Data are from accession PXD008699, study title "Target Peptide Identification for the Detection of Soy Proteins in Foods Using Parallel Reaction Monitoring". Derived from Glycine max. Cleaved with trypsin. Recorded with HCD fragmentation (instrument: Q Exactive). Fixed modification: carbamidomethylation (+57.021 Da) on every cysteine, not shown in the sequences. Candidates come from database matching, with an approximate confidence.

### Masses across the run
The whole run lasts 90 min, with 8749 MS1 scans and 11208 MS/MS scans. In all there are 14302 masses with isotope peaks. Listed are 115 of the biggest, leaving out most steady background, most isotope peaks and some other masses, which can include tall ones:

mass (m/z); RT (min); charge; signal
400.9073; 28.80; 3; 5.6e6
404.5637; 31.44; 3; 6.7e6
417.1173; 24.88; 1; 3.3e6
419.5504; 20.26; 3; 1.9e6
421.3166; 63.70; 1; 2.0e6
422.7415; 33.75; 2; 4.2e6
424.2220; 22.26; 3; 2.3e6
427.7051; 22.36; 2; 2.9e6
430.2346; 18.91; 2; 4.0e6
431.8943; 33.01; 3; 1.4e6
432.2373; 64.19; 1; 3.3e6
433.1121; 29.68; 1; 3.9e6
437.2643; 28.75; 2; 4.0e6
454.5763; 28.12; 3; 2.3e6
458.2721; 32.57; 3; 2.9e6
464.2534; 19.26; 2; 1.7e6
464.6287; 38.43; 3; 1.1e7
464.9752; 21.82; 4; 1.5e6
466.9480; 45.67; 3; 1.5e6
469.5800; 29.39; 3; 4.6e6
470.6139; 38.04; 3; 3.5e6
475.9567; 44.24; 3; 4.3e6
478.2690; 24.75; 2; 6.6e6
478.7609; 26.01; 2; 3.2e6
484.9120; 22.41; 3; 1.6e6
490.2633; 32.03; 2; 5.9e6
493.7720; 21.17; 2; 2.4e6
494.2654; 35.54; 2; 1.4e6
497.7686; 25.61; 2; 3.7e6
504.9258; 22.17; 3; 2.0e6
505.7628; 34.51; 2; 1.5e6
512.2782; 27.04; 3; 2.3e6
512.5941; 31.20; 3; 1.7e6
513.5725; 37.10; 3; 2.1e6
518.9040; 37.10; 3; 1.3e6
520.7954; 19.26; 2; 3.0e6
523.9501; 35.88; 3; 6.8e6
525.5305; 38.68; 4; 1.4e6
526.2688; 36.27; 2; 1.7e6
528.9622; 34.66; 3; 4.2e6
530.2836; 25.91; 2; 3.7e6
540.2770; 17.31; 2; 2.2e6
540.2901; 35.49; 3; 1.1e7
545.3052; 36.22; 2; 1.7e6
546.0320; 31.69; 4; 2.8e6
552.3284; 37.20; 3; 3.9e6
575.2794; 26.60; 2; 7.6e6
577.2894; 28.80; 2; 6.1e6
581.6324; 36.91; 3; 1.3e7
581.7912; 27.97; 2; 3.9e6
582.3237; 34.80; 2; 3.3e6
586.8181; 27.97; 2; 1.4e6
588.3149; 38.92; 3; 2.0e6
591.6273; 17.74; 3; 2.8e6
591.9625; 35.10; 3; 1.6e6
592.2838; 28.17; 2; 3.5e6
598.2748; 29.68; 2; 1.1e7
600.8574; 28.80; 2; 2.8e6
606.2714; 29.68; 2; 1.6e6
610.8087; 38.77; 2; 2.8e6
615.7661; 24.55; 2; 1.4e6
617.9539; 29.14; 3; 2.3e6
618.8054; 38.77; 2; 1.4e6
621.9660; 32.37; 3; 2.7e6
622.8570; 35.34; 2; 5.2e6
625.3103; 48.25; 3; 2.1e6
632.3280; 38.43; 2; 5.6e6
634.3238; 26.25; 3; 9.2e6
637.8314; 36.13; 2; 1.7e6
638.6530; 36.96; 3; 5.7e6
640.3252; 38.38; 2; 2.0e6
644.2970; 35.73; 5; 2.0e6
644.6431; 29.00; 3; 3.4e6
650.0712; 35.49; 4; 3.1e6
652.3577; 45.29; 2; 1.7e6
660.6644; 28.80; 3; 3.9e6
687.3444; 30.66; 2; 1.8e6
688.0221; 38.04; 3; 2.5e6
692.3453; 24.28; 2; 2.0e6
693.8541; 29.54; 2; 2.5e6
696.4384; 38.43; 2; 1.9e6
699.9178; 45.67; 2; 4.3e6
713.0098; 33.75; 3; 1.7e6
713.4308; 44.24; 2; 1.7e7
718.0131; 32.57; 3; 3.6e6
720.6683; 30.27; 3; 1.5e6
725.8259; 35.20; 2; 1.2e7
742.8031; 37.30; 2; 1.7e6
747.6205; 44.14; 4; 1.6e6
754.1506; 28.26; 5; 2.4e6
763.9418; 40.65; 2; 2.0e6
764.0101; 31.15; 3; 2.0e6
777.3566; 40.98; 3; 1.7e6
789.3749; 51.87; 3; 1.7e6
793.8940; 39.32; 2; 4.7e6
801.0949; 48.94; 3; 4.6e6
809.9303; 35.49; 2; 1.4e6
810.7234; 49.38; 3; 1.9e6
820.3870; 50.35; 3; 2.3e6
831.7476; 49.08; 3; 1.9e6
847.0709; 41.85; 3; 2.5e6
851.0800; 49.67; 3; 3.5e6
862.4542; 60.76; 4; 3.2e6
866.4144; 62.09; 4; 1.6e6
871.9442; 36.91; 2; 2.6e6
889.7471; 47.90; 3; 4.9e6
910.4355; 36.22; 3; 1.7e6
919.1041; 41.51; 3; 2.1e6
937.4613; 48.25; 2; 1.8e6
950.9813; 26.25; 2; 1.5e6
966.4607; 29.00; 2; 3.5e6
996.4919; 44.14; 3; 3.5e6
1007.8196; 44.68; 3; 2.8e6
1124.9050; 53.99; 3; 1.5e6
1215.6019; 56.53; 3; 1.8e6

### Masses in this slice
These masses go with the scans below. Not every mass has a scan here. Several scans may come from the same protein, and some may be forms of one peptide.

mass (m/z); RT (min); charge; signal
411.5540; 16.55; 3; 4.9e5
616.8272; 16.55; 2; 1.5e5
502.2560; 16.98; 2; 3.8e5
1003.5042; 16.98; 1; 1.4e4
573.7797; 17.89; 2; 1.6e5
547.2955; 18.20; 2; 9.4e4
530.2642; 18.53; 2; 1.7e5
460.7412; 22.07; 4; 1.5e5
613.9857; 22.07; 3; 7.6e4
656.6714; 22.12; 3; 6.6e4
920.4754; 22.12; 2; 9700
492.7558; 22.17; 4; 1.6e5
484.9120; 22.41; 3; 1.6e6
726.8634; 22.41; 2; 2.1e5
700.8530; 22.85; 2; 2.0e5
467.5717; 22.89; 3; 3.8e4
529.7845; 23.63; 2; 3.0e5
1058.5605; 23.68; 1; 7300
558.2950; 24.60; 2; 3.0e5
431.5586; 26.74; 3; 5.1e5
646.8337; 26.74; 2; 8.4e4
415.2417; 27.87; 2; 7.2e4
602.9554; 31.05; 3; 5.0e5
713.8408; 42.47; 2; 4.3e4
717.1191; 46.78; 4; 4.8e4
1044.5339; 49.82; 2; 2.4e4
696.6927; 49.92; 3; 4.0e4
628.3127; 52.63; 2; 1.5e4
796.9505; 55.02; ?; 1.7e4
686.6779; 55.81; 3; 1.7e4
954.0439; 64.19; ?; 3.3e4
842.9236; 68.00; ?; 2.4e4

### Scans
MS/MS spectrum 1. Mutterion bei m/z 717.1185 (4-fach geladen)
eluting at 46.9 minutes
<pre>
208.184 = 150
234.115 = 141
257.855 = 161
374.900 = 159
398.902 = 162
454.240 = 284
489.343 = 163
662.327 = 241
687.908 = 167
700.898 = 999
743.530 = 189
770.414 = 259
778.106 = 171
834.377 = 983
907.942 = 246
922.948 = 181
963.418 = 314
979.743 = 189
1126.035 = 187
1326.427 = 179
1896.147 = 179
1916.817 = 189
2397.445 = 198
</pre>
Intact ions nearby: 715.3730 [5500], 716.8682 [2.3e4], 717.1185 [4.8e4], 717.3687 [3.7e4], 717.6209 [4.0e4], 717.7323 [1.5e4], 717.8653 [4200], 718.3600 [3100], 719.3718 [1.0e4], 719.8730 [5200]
Peptide: no confident match

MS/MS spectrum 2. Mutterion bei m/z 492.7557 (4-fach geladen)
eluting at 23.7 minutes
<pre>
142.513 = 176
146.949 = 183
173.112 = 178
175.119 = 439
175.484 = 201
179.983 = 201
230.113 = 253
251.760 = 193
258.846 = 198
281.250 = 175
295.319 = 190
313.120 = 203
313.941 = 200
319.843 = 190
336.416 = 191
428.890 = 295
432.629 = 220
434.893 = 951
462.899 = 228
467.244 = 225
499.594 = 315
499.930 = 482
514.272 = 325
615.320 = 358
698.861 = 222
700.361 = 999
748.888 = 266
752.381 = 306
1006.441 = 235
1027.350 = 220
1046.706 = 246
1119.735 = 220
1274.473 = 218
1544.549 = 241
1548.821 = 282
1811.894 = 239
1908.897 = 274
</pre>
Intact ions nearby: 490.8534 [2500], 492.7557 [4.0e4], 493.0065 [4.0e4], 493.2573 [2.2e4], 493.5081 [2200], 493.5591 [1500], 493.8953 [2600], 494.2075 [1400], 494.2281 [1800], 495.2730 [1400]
Peptide: (ac)-TTQVPPHSVQVHTTTHR
Reliability: 0.90
From: a variant or close relative of P24 oleosin isoform B (P29531)
Fragment annotation: 175.119 y1 | 514.272 y4 | 615.320 y5 | 752.381 y6 | 434.893 y11³⁺ | 700.361 y12²⁺ | 467.244 y12³⁺ | 748.888 y13²⁺ | 499.594 y13³⁺ | 499.930 y13³⁺ iso1

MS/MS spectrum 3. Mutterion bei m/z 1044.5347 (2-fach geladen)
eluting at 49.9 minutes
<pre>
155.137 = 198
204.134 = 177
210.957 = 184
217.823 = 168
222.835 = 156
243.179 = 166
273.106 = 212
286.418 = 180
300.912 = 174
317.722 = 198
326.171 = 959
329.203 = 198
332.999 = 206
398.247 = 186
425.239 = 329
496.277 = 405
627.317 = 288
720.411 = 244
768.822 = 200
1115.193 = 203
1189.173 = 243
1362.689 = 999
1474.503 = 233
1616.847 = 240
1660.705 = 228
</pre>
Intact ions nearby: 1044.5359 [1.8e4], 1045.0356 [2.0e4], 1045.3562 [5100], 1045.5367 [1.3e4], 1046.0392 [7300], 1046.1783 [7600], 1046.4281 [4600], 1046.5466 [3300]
Peptide: VPEVVAMPELENLAQTYGK
Reliability: 0.60
From: Uncharacterized protein (LOC100305847, C6SWV3), if the peptide is right
Fragment annotation: 204.134 y2 | 1362.689 y12 | 326.171 b3 | 425.239 b4 | 496.277 PEVVA internal | 627.317 PEVVAM internal

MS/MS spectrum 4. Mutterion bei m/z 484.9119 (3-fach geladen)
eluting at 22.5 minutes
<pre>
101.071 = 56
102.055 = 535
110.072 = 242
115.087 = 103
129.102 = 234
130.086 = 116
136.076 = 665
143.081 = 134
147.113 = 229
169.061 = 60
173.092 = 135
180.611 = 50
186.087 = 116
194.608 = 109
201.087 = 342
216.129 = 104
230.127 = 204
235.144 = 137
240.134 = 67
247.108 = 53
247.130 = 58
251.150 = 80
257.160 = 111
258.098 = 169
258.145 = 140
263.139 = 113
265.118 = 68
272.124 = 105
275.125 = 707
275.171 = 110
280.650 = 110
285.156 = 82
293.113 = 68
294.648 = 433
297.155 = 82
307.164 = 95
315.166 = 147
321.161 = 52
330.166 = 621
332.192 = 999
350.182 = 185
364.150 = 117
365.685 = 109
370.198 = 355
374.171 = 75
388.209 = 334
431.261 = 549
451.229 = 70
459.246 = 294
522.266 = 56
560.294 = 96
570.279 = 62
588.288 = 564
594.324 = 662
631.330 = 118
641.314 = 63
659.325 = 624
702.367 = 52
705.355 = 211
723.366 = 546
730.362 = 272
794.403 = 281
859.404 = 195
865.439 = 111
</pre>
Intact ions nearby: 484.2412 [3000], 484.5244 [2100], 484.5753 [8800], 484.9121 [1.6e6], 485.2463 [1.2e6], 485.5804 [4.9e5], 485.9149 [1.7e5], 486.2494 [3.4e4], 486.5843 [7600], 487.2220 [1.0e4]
Peptide: HHLAEAAEYVGQK
Reliability: 0.99
From: P24 oleosin isoform B (P29531)
Fragment annotation: 147.113 y1 | 275.171 y2 | 332.192 y3 | 431.261 y4 | 594.324 y5 | 723.366 y6 | 794.403 y7 | 865.439 y8 | 275.125 b2 | 388.209 b3 | 194.608 b3²⁺ | 459.246 b4 | 230.127 b4²⁺ | 588.288 b5 | 294.648 b5²⁺ | 659.325 b6 | 330.166 b6²⁺ | 730.362 b7 | 365.685 b7²⁺ | 859.404 b8 | 129.102 y1-H2O | 130.086 y1-NH3 | 257.160 y2-H2O | 258.145 y2-NH3 | 315.166 y3-NH3 | 705.355 y6-H2O | 370.198 b3-H2O | 570.279 b5-H2O | 641.314 b6-H2O | 321.161 b6-H2O²⁺ | 247.130 a2 | 560.294 a5 | 631.330 a6 | 702.367 a7 | 115.087 AA-CO internal | 143.081 AA internal | 173.092 AE-CO internal | 186.087 GQ internal | 201.087 AE internal | 235.144 YV-CO internal | 251.150 HL internal | 263.139 YV internal | 265.118 EY-CO internal | 272.124 AEA internal | 285.156 VGQ internal | 293.113 EY internal | 364.150 AEY internal | 451.229 HLAE internal | 101.071 Imm-Q | 102.055 Imm-E | 110.072 Imm-H | 136.076 Imm-Y

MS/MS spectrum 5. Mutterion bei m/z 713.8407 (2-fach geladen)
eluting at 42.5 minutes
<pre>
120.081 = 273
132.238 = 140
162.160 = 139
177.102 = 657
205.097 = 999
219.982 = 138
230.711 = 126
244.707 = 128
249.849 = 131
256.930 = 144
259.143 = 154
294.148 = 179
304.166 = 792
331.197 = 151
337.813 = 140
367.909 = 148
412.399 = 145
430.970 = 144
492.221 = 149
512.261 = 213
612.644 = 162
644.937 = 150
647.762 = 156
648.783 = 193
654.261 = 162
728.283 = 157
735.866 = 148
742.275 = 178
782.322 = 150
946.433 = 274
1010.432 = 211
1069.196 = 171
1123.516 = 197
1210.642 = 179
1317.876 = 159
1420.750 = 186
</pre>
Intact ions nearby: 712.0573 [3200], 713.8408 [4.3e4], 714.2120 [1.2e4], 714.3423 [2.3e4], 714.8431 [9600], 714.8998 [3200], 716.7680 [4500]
Peptide: GFVIDIEETEM(ox)K
Reliability: 0.90
From: Uncharacterized protein (LOC100305847, C6SWV3)
Fragment annotation: 294.148 y2 | 782.322 y6 | 1010.432 y8 | 1123.516 y9 | 205.097 b2 | 304.166 b3 | 946.433 y8-CH4SO | 177.102 a2 | 120.081 Imm-F

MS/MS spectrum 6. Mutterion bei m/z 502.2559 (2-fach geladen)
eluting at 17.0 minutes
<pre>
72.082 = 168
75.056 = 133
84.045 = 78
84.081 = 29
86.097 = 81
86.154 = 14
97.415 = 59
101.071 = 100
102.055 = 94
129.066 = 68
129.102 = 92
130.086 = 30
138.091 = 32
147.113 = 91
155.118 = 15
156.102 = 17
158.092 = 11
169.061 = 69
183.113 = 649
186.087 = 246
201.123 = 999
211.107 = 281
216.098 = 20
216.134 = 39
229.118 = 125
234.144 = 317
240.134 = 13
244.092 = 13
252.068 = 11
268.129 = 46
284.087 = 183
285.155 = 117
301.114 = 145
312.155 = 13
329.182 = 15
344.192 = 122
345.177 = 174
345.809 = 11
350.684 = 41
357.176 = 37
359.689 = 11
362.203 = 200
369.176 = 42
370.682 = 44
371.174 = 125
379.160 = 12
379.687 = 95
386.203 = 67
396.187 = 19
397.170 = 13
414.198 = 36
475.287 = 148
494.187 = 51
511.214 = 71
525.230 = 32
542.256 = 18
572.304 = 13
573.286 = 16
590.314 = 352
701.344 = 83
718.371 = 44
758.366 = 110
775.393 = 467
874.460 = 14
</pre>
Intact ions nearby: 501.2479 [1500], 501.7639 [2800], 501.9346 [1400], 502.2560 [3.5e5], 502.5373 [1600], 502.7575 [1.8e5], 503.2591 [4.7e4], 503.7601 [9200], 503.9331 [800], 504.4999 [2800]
Peptide: EVGQDIQSK
Reliability: 0.99
From: P24 oleosin isoform B (P29531)
Fragment annotation: 147.113 y1 | 234.144 y2 | 362.203 y3 | 475.287 y4 | 590.314 y5 | 718.371 y6 | 359.689 y6²⁺ | 775.393 y7 | 874.460 y8 | 229.118 b2 | 414.198 b4 | 129.102 y1-H2O | 130.086 y1-NH3 | 216.134 y2-H2O | 344.192 y3-H2O | 345.177 y3-NH3 | 572.304 y5-H2O | 573.286 y5-NH3 | 701.344 y6-NH3 | 350.684 y6-H2O²⁺ | 758.366 y7-NH3 | 379.687 y7-NH3²⁺ | 211.107 b2-H2O | 268.129 b3-H2O | 396.187 b4-H2O | 397.170 b4-NH3 | 511.214 b5-H2O | 102.055 a1 | 201.123 a2 | 386.203 a4 | 158.092 GQ-CO internal | 186.087 GQ internal | 216.098 QS internal | 244.092 QD internal | 285.155 VGQ internal | 301.114 GQD internal | 329.182 IQS internal | 357.176 QDI internal | 72.082 Imm-V | 84.045 Imm-E-H2O | 84.081 Imm-K-NH3 | 86.097 Imm-L/I | 101.071 Imm-Q

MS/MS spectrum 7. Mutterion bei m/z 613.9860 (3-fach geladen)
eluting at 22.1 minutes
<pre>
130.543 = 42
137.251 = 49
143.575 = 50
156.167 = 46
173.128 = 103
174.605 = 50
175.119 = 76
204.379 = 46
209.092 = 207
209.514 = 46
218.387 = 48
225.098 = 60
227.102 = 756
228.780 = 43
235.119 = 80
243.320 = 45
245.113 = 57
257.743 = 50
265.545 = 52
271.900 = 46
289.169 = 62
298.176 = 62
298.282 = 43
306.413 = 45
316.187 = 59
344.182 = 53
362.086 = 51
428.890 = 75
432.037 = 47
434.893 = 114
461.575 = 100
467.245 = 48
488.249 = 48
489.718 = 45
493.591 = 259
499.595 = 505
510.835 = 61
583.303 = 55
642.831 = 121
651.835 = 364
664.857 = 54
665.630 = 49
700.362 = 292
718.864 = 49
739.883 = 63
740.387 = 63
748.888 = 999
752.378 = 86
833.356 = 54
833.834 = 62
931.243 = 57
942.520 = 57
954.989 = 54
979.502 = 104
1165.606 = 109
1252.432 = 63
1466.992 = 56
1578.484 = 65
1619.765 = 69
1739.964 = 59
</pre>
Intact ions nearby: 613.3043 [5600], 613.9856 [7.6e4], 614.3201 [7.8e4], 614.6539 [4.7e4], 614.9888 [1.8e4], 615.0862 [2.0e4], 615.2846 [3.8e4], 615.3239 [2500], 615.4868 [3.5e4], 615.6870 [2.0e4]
Peptide: (ac)-TTVPPHSVQVHTTTHR
Reliability: 0.99
From: P24 oleosin isoform B (P29531)
Fragment annotation: 175.119 y1 | 752.378 y6 | 979.502 y8 | 1165.606 y10 | 583.303 y10²⁺ | 651.835 y11²⁺ | 700.362 y12²⁺ | 748.888 y13²⁺ | 499.595 y13³⁺ | 245.113 b2 | 344.182 b3 | 642.831 y11-H2O²⁺ | 739.883 y13-H2O²⁺ | 227.102 b2-H2O | 316.187 a3 | 225.098 HS internal | 235.119 PH internal | 298.176 TVP internal | 740.387 y13-H2O²⁺ iso1

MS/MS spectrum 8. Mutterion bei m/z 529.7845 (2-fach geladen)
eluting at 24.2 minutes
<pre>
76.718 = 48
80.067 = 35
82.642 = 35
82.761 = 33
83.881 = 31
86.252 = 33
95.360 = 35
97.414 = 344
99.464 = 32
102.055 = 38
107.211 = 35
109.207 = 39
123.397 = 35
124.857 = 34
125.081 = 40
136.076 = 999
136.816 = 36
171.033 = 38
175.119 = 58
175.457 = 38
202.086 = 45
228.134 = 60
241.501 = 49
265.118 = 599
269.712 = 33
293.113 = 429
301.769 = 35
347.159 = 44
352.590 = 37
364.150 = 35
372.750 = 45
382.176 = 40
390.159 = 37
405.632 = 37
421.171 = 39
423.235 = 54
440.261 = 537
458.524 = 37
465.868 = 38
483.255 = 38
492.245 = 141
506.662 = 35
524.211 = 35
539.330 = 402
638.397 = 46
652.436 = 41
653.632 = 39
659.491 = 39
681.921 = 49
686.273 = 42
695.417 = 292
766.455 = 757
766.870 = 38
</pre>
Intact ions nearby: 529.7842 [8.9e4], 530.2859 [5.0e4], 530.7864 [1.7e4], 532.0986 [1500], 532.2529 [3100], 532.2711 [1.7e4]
Peptide: YEAGVVPPAR
Reliability: 0.99
From: P24 oleosin isoform B (P29531)
Fragment annotation: 175.119 y1 | 440.261 y4 | 539.330 y5 | 638.397 y6 | 695.417 y7 | 766.455 y8 | 293.113 b2 | 364.150 b3 | 421.171 b4 | 423.235 y4-NH3 | 265.118 a2 | 228.134 AGV internal | 102.055 Imm-E | 136.076 Imm-Y

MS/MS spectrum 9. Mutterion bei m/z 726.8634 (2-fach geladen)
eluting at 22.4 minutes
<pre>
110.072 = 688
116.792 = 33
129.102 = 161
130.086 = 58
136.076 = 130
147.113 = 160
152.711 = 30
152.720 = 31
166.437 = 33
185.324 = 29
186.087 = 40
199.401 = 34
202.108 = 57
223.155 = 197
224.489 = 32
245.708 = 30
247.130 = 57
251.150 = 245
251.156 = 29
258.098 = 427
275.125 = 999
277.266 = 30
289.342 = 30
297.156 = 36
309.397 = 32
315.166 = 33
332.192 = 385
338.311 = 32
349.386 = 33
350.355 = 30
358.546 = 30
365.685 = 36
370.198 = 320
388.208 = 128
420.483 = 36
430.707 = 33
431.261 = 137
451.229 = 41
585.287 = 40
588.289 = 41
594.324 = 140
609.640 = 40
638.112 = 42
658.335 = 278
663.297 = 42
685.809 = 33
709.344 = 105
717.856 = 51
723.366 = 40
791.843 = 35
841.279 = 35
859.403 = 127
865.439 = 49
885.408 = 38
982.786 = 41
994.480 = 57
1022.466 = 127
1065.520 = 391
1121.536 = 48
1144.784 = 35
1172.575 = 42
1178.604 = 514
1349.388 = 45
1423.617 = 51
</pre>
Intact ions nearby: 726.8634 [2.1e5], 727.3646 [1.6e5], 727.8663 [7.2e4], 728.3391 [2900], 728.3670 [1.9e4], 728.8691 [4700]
The same neutral mass as scan 4, at another charge and at about the same time. Shared peaks include scan 4's b7²⁺, b8, y1, y3, y4, y5, y6 and y8.
Peptide: HHLAEAAEYVGQK
Reliability: 0.99
From: P24 oleosin isoform B (P29531)
Fragment annotation: 147.113 y1 | 332.192 y3 | 431.261 y4 | 594.324 y5 | 723.366 y6 | 865.439 y8 | 994.480 y9 | 1065.520 y10 | 1178.604 y11 | 658.335 y12²⁺ | 275.125 b2 | 388.208 b3 | 588.289 b5 | 365.685 b7²⁺ | 859.403 b8 | 1022.466 b9 | 1121.536 b10 | 129.102 y1-H2O | 130.086 y1-NH3 | 315.166 y3-NH3 | 370.198 b3-H2O | 247.130 a2 | 717.856 precursor-H2O²⁺ | 186.087 GQ internal | 223.155 HL-CO internal | 251.150 HL internal | 451.229 HLAE internal | 110.072 Imm-H | 136.076 Imm-Y

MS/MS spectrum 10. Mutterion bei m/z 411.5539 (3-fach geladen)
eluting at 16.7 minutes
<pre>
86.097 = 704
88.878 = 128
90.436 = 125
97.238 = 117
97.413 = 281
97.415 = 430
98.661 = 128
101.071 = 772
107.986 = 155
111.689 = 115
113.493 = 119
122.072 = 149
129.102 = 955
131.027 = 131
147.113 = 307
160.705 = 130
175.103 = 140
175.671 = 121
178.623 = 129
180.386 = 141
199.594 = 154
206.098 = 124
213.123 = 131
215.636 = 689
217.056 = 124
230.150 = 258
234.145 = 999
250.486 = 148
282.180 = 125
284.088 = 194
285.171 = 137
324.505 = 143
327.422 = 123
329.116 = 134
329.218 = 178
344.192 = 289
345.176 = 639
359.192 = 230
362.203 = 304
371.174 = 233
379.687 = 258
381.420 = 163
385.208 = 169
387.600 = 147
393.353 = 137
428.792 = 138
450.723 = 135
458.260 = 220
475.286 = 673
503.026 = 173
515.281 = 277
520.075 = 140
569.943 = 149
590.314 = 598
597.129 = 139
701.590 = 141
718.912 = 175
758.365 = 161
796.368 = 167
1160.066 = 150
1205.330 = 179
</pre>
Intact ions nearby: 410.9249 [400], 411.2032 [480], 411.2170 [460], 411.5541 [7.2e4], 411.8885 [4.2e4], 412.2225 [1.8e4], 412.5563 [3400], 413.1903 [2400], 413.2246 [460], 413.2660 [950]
Compared with scan 6, the neutral mass is about 229.14 Da heavier. Shared peaks include that scan's y1, y2, y3, y4 and y5. Shifted by that mass: that scan's b2 to 458.260 (b4 here).
Peptide: TKEVGQDIQSK
Reliability: 0.99
From: P24 oleosin isoform B (P29531)
Fragment annotation: 147.113 y1 | 234.145 y2 | 362.203 y3 | 475.286 y4 | 590.314 y5 | 230.150 b2 | 359.192 b3 | 458.260 b4 | 515.281 b5 | 758.365 b7 | 379.687 b7²⁺ | 129.102 y1-H2O | 344.192 y3-H2O | 345.176 y3-NH3 | 213.123 b2-NH3 | 371.174 b7-NH3²⁺ | 86.097 Imm-L/I | 101.071 Imm-Q

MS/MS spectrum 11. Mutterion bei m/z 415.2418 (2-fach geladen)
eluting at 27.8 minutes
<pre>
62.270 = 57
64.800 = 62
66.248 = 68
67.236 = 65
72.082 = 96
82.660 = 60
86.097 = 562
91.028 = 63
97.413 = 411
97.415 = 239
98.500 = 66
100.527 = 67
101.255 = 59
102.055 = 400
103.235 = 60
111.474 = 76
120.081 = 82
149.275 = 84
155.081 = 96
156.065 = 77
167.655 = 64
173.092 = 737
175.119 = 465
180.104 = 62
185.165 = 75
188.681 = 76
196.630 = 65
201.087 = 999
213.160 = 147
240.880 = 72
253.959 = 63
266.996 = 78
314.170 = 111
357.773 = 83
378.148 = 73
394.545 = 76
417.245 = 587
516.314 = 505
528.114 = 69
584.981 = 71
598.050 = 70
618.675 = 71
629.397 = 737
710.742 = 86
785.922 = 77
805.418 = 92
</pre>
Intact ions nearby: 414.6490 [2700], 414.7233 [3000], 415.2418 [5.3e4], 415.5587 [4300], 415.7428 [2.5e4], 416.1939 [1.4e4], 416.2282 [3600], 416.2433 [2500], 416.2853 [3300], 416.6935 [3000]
Peptide: AELVLER
Reliability: 0.90
From: Uncharacterized protein (LOC100305847, C6SWV3)
Fragment annotation: 175.119 y1 | 417.245 y3 | 516.314 y4 | 629.397 y5 | 201.087 b2 | 314.170 b3 | 173.092 a2 | 185.165 LV-CO internal | 213.160 LV internal | 72.082 Imm-V | 86.097 Imm-L/I | 102.055 Imm-E

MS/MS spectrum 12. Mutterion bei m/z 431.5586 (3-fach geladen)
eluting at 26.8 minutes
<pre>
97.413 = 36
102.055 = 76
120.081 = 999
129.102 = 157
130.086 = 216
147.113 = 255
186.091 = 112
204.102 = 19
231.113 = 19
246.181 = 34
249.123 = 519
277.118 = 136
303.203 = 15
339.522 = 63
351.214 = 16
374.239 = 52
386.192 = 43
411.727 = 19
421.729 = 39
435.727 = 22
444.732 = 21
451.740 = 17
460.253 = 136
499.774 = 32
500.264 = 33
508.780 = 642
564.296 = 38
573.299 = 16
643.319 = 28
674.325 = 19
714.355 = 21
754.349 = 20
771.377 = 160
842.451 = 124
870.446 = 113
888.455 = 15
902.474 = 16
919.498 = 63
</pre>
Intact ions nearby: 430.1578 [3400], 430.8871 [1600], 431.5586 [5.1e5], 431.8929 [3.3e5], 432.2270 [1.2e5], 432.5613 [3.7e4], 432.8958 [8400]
Peptide: FEPPRYEAGVK
Reliability: 0.99
From: a variant or close relative of P24 oleosin isoform B (P29531)
Fragment annotation: 147.113 y1 | 246.181 y2 | 303.203 y3 | 374.239 y4 | 411.727 y7²⁺ | 919.498 y8 | 460.253 y8²⁺ | 508.780 y9²⁺ | 339.522 y9³⁺ | 573.299 y10²⁺ | 277.118 b2 | 129.102 y1-H2O | 130.086 y1-NH3 | 902.474 y8-NH3 | 451.740 y8-NH3²⁺ | 499.774 y9-H2O²⁺ | 500.264 y9-NH3²⁺ | 564.296 y10-H2O²⁺ | 249.123 a2 | 351.214 PPR internal | 643.319 PPRYE internal | 674.325 PRYEAG internal | 714.355 PPRYEA internal | 102.055 Imm-E | 120.081 Imm-F

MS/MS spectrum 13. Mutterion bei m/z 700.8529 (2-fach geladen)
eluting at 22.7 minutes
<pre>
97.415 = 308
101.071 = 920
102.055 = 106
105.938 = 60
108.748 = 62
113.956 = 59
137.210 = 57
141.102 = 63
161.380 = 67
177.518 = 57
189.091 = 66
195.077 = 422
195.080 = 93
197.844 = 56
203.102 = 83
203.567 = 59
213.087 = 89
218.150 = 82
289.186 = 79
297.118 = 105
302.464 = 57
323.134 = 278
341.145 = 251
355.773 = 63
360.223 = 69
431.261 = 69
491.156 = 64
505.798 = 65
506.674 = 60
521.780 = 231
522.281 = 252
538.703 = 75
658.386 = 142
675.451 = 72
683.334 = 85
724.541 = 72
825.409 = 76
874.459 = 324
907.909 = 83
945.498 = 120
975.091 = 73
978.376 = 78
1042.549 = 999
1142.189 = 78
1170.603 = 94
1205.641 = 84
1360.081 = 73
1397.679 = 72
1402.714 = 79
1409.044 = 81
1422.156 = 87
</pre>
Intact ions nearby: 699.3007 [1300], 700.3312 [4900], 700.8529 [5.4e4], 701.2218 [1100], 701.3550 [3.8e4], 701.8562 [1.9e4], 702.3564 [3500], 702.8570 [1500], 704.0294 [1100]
Peptide: ETQPASENLAAAAK
Reliability: 0.99
From: P24 oleosin isoform B (P29531)
Fragment annotation: 218.150 y2 | 289.186 y3 | 360.223 y4 | 431.261 y5 | 658.386 y7 | 874.459 y9 | 945.498 y10 | 1042.549 y11 | 521.780 y11²⁺ | 1170.603 y12 | 213.087 b2-H2O | 341.145 b3-H2O | 102.055 a1 | 203.102 a2 | 101.071 Imm-Q | 522.281 y11²⁺ iso1

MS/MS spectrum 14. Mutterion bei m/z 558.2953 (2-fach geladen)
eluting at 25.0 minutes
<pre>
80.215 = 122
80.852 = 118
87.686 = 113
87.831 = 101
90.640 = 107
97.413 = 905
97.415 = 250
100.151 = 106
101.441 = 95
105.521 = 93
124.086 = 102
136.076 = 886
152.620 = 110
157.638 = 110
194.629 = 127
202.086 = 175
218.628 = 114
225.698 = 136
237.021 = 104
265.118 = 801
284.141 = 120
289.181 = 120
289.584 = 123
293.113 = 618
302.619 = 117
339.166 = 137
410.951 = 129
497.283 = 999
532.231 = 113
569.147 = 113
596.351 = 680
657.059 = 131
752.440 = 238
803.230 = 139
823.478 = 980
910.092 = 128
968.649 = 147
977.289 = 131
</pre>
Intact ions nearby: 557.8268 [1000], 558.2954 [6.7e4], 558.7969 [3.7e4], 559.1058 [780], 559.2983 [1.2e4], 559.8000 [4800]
Peptide: YEAGVVPPGAR
Reliability: 0.90
From: a variant or close relative of P24 oleosin isoform B (P29531)
Fragment annotation: 497.283 y5 | 596.351 y6 | 752.440 y8 | 823.478 y9 | 293.113 b2 | 265.118 a2 | 136.076 Imm-Y

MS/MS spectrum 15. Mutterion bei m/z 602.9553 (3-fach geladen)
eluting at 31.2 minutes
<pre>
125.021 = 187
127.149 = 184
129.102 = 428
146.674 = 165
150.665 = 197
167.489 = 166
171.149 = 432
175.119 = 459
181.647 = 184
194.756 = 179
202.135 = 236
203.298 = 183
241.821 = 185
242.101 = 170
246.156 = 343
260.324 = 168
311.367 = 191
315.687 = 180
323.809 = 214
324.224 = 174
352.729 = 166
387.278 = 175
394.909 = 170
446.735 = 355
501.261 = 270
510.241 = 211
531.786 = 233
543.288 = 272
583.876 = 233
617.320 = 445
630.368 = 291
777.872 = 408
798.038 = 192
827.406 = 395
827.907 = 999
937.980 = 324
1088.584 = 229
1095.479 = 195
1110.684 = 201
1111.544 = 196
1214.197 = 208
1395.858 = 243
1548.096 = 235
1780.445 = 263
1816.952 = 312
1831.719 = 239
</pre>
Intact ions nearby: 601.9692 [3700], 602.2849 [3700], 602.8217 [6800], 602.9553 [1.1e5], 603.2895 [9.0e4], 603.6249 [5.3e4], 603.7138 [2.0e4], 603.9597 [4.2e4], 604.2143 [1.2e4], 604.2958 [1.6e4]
Peptide: no peptide assigned

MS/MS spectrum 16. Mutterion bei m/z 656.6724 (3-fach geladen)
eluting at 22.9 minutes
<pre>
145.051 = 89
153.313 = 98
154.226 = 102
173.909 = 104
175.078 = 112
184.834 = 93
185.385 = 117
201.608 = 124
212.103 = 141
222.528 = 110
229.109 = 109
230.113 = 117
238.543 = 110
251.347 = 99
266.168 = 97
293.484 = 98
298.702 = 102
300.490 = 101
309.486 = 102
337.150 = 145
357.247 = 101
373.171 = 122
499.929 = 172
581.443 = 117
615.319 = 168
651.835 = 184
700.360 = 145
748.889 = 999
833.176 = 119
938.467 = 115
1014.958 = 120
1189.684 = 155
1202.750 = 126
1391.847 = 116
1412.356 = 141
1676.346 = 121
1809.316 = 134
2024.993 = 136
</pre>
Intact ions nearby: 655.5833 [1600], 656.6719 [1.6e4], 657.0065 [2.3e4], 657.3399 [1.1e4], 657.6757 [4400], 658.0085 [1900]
Same neutral mass as scan 2, at another charge. Shared peaks include that scan's y5, y12²⁺ and y13²⁺.
Peptide: (ac)-TTQVPPHSVQVHTTTHR
Reliability: 0.90
From: a variant or close relative of P24 oleosin isoform B (P29531)
Fragment annotation: 615.319 y5 | 651.835 y11²⁺ | 700.360 y12²⁺ | 748.889 y13²⁺ | 373.171 b3

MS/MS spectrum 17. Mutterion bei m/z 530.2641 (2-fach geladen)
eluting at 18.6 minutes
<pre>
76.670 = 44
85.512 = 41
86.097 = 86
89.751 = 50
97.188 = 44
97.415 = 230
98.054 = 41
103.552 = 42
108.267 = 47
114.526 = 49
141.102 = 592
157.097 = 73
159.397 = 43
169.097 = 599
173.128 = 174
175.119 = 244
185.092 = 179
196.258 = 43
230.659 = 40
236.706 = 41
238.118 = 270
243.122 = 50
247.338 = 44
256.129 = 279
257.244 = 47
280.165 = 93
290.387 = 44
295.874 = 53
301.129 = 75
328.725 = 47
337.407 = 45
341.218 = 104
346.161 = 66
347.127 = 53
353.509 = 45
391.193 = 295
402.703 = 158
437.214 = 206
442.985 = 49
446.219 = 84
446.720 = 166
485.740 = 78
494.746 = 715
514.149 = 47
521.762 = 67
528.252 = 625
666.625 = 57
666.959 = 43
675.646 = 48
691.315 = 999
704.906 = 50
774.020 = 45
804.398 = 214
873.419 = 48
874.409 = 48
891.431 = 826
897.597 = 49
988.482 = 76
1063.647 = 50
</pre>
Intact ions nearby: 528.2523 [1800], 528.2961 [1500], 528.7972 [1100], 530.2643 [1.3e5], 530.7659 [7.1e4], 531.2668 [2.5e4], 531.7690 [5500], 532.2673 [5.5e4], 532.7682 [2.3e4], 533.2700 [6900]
Peptide: APSIYHSER
Reliability: 0.99
From: a variant or close relative of P24 oleosin isoform B (P29531)
Fragment annotation: 175.119 y1 | 391.193 y3 | 528.252 y4 | 691.315 y5 | 346.161 y5²⁺ | 804.398 y6 | 402.703 y6²⁺ | 891.431 y7 | 446.219 y7²⁺ | 988.482 y8 | 494.746 y8²⁺ | 169.097 b2 | 256.129 b3 | 873.419 y7-H2O | 874.409 y7-NH3 | 437.214 y7-H2O²⁺ | 485.740 y8-H2O²⁺ | 238.118 b3-H2O | 141.102 a2 | 157.097 PS-CO internal | 185.092 PS internal | 301.129 YH internal | 86.097 Imm-L/I

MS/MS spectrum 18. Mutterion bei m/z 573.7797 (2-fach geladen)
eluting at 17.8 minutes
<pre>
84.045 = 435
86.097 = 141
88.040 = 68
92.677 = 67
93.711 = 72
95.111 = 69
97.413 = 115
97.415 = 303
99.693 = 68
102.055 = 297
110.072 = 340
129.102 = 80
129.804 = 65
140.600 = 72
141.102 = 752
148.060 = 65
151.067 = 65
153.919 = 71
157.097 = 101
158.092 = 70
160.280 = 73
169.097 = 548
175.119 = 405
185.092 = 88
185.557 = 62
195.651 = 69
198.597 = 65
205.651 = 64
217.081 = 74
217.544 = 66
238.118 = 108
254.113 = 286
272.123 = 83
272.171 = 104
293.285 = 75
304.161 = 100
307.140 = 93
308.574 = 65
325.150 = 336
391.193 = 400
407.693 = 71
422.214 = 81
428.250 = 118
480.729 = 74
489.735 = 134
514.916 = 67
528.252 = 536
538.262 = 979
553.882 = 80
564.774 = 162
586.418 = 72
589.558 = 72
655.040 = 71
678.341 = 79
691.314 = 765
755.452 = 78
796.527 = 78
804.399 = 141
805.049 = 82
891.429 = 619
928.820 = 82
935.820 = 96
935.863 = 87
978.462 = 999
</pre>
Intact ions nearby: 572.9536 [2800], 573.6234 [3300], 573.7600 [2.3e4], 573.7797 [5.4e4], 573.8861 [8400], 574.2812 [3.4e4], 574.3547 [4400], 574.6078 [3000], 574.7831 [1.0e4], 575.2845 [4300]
Peptide: APSSIYHSER
Reliability: 0.99
From: P24 oleosin isoform B (P29531)
Fragment annotation: 175.119 y1 | 304.161 y2 | 391.193 y3 | 528.252 y4 | 691.314 y5 | 804.399 y6 | 891.429 y7 | 978.462 y8 | 489.735 y8²⁺ | 538.262 y9²⁺ | 169.097 b2 | 158.092 y1-NH3 | 480.729 y8-H2O²⁺ | 238.118 b3-H2O | 325.150 b4-H2O | 141.102 a2 | 564.774 precursor-H2O²⁺ | 157.097 PS-CO internal | 185.092 PS internal | 217.081 SE internal | 254.113 PSS-H2O internal | 272.123 PSS internal | 84.045 Imm-E-H2O | 86.097 Imm-L/I | 102.055 Imm-E | 110.072 Imm-H

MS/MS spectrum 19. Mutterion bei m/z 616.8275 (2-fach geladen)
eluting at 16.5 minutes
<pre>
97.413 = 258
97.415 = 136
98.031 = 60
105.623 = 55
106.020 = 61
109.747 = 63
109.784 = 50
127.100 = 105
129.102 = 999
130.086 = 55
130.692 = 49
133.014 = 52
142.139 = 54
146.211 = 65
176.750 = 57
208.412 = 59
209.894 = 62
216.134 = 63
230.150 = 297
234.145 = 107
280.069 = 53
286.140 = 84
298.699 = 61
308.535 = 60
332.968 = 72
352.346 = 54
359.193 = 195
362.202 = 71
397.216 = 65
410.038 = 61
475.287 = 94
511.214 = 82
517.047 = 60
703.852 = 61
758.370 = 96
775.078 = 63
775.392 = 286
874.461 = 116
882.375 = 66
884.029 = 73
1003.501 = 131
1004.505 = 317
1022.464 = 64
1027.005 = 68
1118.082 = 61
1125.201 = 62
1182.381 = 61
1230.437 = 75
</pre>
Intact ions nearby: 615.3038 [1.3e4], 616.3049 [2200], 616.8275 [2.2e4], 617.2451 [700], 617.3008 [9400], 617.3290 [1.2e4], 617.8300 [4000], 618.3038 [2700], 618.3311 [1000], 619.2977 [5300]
The same neutral mass as scan 10, at another charge and at about the same time. Recurring here: that scan's b2, b3, b7, y2, y3 and y4.
Peptide: TKEVGQDIQSK
Reliability: 0.99
From: P24 oleosin isoform B (P29531)
Fragment annotation: 234.145 y2 | 362.202 y3 | 475.287 y4 | 775.392 y7 | 874.461 y8 | 1003.501 y9 | 230.150 b2 | 359.193 b3 | 758.370 b7 | 129.102 y1-H2O | 130.086 y1-NH3 | 216.134 y2-H2O | 286.140 EVG internal

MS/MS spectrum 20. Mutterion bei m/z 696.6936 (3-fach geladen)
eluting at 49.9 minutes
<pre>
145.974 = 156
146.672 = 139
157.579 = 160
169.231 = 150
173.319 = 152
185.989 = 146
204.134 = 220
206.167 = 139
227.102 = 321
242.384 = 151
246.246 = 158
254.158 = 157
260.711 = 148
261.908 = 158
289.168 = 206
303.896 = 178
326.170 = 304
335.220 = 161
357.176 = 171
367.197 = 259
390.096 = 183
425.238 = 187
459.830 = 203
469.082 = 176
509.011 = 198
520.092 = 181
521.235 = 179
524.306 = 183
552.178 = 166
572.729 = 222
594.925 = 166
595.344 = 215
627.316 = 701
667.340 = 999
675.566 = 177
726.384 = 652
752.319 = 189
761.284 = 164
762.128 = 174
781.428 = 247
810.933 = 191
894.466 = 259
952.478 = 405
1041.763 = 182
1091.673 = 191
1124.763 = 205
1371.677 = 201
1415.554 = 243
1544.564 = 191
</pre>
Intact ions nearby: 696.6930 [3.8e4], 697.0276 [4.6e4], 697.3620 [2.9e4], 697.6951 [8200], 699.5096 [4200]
Peptide: VPEVVAMPELENLAQTYGK
Reliability: 0.98
From: Uncharacterized protein (LOC100305847, C6SWV3)
Fragment annotation: 204.134 y2 | 367.197 y3 | 667.340 y6 | 894.466 y8 | 326.170 b3 | 425.238 b4 | 524.306 b5 | 595.344 b6 | 726.384 b7 | 952.478 b9 | 357.176 LEN internal | 627.316 PEVVAM internal

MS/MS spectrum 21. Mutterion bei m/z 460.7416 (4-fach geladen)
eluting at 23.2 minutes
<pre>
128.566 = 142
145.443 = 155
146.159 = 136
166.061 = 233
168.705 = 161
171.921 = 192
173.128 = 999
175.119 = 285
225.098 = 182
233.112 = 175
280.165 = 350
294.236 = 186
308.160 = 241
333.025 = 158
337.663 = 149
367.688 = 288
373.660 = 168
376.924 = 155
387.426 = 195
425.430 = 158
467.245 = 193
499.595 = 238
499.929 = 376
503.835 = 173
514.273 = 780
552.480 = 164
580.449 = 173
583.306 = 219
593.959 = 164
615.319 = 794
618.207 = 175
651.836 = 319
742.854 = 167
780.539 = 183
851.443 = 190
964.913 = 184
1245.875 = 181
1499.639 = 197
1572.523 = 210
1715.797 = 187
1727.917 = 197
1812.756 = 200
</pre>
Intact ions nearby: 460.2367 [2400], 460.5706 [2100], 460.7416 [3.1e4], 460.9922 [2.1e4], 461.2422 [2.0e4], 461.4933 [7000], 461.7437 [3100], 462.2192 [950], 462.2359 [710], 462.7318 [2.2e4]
Same neutral mass as scan 7, at another charge. The peaks in common include that scan's y1, y10²⁺, y11²⁺ and y13³⁺.
Peptide: (ac)-TTVPPHSVQVHTTTHR
Reliability: 0.99
From: P24 oleosin isoform B (P29531)
Fragment annotation: 175.119 y1 | 514.273 y4 | 615.319 y5 | 308.160 y5²⁺ | 851.443 y7 | 583.306 y10²⁺ | 651.836 y11²⁺ | 467.245 y12³⁺ | 499.595 y13³⁺ | 367.688 y6-H2O²⁺ | 499.929 y13³⁺ iso1

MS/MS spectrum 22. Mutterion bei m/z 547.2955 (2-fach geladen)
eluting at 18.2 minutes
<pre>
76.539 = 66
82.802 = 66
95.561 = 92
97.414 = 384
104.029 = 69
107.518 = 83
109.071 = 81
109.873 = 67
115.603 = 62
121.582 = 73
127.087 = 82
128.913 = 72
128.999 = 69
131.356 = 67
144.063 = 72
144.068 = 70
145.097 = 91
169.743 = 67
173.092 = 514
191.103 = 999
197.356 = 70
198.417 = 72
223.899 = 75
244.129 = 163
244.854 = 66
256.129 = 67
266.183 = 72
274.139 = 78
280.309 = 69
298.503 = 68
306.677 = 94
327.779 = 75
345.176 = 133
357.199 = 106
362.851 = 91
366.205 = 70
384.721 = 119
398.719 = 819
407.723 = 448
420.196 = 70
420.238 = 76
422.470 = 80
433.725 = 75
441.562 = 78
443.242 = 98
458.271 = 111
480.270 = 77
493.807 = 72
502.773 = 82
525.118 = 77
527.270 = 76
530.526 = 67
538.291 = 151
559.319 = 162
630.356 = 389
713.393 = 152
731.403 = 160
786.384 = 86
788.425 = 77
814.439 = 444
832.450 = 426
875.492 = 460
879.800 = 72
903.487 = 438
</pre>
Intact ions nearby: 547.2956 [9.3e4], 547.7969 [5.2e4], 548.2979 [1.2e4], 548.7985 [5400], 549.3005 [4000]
Peptide: RTTVTATTATA
Reliability: 0.99
From: P24 oleosin isoform B (P29531)
Fragment annotation: 191.103 y2 | 458.271 b4 | 559.319 b5 | 630.356 b6 | 731.403 b7 | 366.205 b7²⁺ | 832.450 b8 | 903.487 b9 | 502.773 b10²⁺ | 173.092 y2-H2O | 244.129 y3-H2O | 345.176 y4-H2O | 306.677 b6-H2O²⁺ | 713.393 b7-H2O | 357.199 b7-H2O²⁺ | 814.439 b8-H2O | 407.723 b8-H2O²⁺ | 443.242 b9-H2O²⁺ | 875.492 a9 | 538.291 precursor-H2O²⁺ | 256.129 TAT-H2O internal | 274.139 TAT internal

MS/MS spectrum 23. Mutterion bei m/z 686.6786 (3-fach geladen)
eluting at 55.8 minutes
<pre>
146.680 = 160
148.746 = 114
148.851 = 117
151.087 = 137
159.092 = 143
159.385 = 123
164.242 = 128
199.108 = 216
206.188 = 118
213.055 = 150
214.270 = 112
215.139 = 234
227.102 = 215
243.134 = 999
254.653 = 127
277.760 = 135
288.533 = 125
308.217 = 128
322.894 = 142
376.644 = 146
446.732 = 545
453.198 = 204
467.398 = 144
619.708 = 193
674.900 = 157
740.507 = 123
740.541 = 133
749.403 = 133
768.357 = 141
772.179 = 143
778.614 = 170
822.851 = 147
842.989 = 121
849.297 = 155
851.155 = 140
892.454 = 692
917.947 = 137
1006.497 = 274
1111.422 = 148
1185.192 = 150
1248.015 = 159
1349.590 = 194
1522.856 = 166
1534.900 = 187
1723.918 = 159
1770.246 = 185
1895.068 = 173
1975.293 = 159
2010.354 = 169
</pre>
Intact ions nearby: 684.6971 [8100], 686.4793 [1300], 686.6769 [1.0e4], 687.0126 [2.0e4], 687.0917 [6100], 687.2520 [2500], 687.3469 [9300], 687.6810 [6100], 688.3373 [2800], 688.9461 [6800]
Peptide: LEIPEPEMINPLADYWK
Reliability: 0.60
From: Uncharacterized protein (LOC100305847, C6SWV3), if the peptide is right
Fragment annotation: 892.454 y7 | 446.732 y7²⁺ | 1006.497 y8 | 243.134 b2 | 215.139 a2 | 453.198 PEPE internal | 159.092 Imm-W

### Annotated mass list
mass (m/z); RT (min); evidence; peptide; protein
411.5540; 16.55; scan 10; TKEVGQDIQSK; P24 oleosin isoform B (P29531)
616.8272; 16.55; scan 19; TKEVGQDIQSK; P24 oleosin isoform B (P29531)
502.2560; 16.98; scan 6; EVGQDIQSK; P24 oleosin isoform B (P29531)
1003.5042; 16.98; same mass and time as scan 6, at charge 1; EVGQDIQSK; P24 oleosin isoform B (P29531)
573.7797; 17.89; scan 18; APSSIYHSER; P24 oleosin isoform B (P29531)
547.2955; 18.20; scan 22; RTTVTATTATA; P24 oleosin isoform B (P29531)
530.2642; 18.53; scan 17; APSIYHSER; a variant or close relative of P24 oleosin isoform B (P29531)
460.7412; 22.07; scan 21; (ac)-TTVPPHSVQVHTTTHR; P24 oleosin isoform B (P29531)
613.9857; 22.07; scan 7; (ac)-TTVPPHSVQVHTTTHR; P24 oleosin isoform B (P29531)
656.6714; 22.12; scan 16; (ac)-TTQVPPHSVQVHTTTHR; a variant or close relative of P24 oleosin isoform B (P29531)
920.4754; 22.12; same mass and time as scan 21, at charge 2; (ac)-TTVPPHSVQVHTTTHR; P24 oleosin isoform B (P29531)
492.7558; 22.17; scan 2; (ac)-TTQVPPHSVQVHTTTHR; a variant or close relative of P24 oleosin isoform B (P29531)
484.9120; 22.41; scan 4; HHLAEAAEYVGQK; P24 oleosin isoform B (P29531)
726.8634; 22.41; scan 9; HHLAEAAEYVGQK; P24 oleosin isoform B (P29531)
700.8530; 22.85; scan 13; ETQPASENLAAAAK; P24 oleosin isoform B (P29531)
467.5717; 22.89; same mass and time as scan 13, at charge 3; ETQPASENLAAAAK; P24 oleosin isoform B (P29531)
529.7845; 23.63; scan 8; YEAGVVPPAR; P24 oleosin isoform B (P29531)
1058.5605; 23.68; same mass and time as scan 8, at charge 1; YEAGVVPPAR; P24 oleosin isoform B (P29531)
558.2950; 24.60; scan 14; YEAGVVPPGAR; a variant or close relative of P24 oleosin isoform B (P29531)
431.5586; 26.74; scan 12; FEPPRYEAGVK; a variant or close relative of P24 oleosin isoform B (P29531)
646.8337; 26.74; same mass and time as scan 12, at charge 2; FEPPRYEAGVK; a variant or close relative of P24 oleosin isoform B (P29531)
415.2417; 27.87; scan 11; AELVLER; Uncharacterized protein (C6SWV3)
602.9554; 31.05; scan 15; no label; -
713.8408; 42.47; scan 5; GFVIDIEETEM(ox)K; Uncharacterized protein (C6SWV3)
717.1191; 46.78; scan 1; no label; -
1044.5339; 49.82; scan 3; VPEVVAMPELENLAQTYGK (uncertain); Uncharacterized protein (C6SWV3), if the peptide is right
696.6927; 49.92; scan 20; VPEVVAMPELENLAQTYGK; Uncharacterized protein (C6SWV3)
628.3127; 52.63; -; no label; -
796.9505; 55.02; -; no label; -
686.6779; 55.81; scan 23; LEIPEPEMINPLADYWK (uncertain); Uncharacterized protein (C6SWV3), if the peptide is right
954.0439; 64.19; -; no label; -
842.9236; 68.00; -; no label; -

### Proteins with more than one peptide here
- Scans 2, 4, 6, 7, 8, 9, 10, 12, 13, 14, 16, 17, 18, 19, 21 and 22: 12 peptides of P24 oleosin isoform B (P29531) or of its close relatives.
- Scans 5, 11 and 20: 3 peptides of Uncharacterized protein (LOC100305847, C6SWV3). These scans cover residues 133-151, 185-191 and 228-239 of its 245 residues. Scans 3 and 23 may belong here too.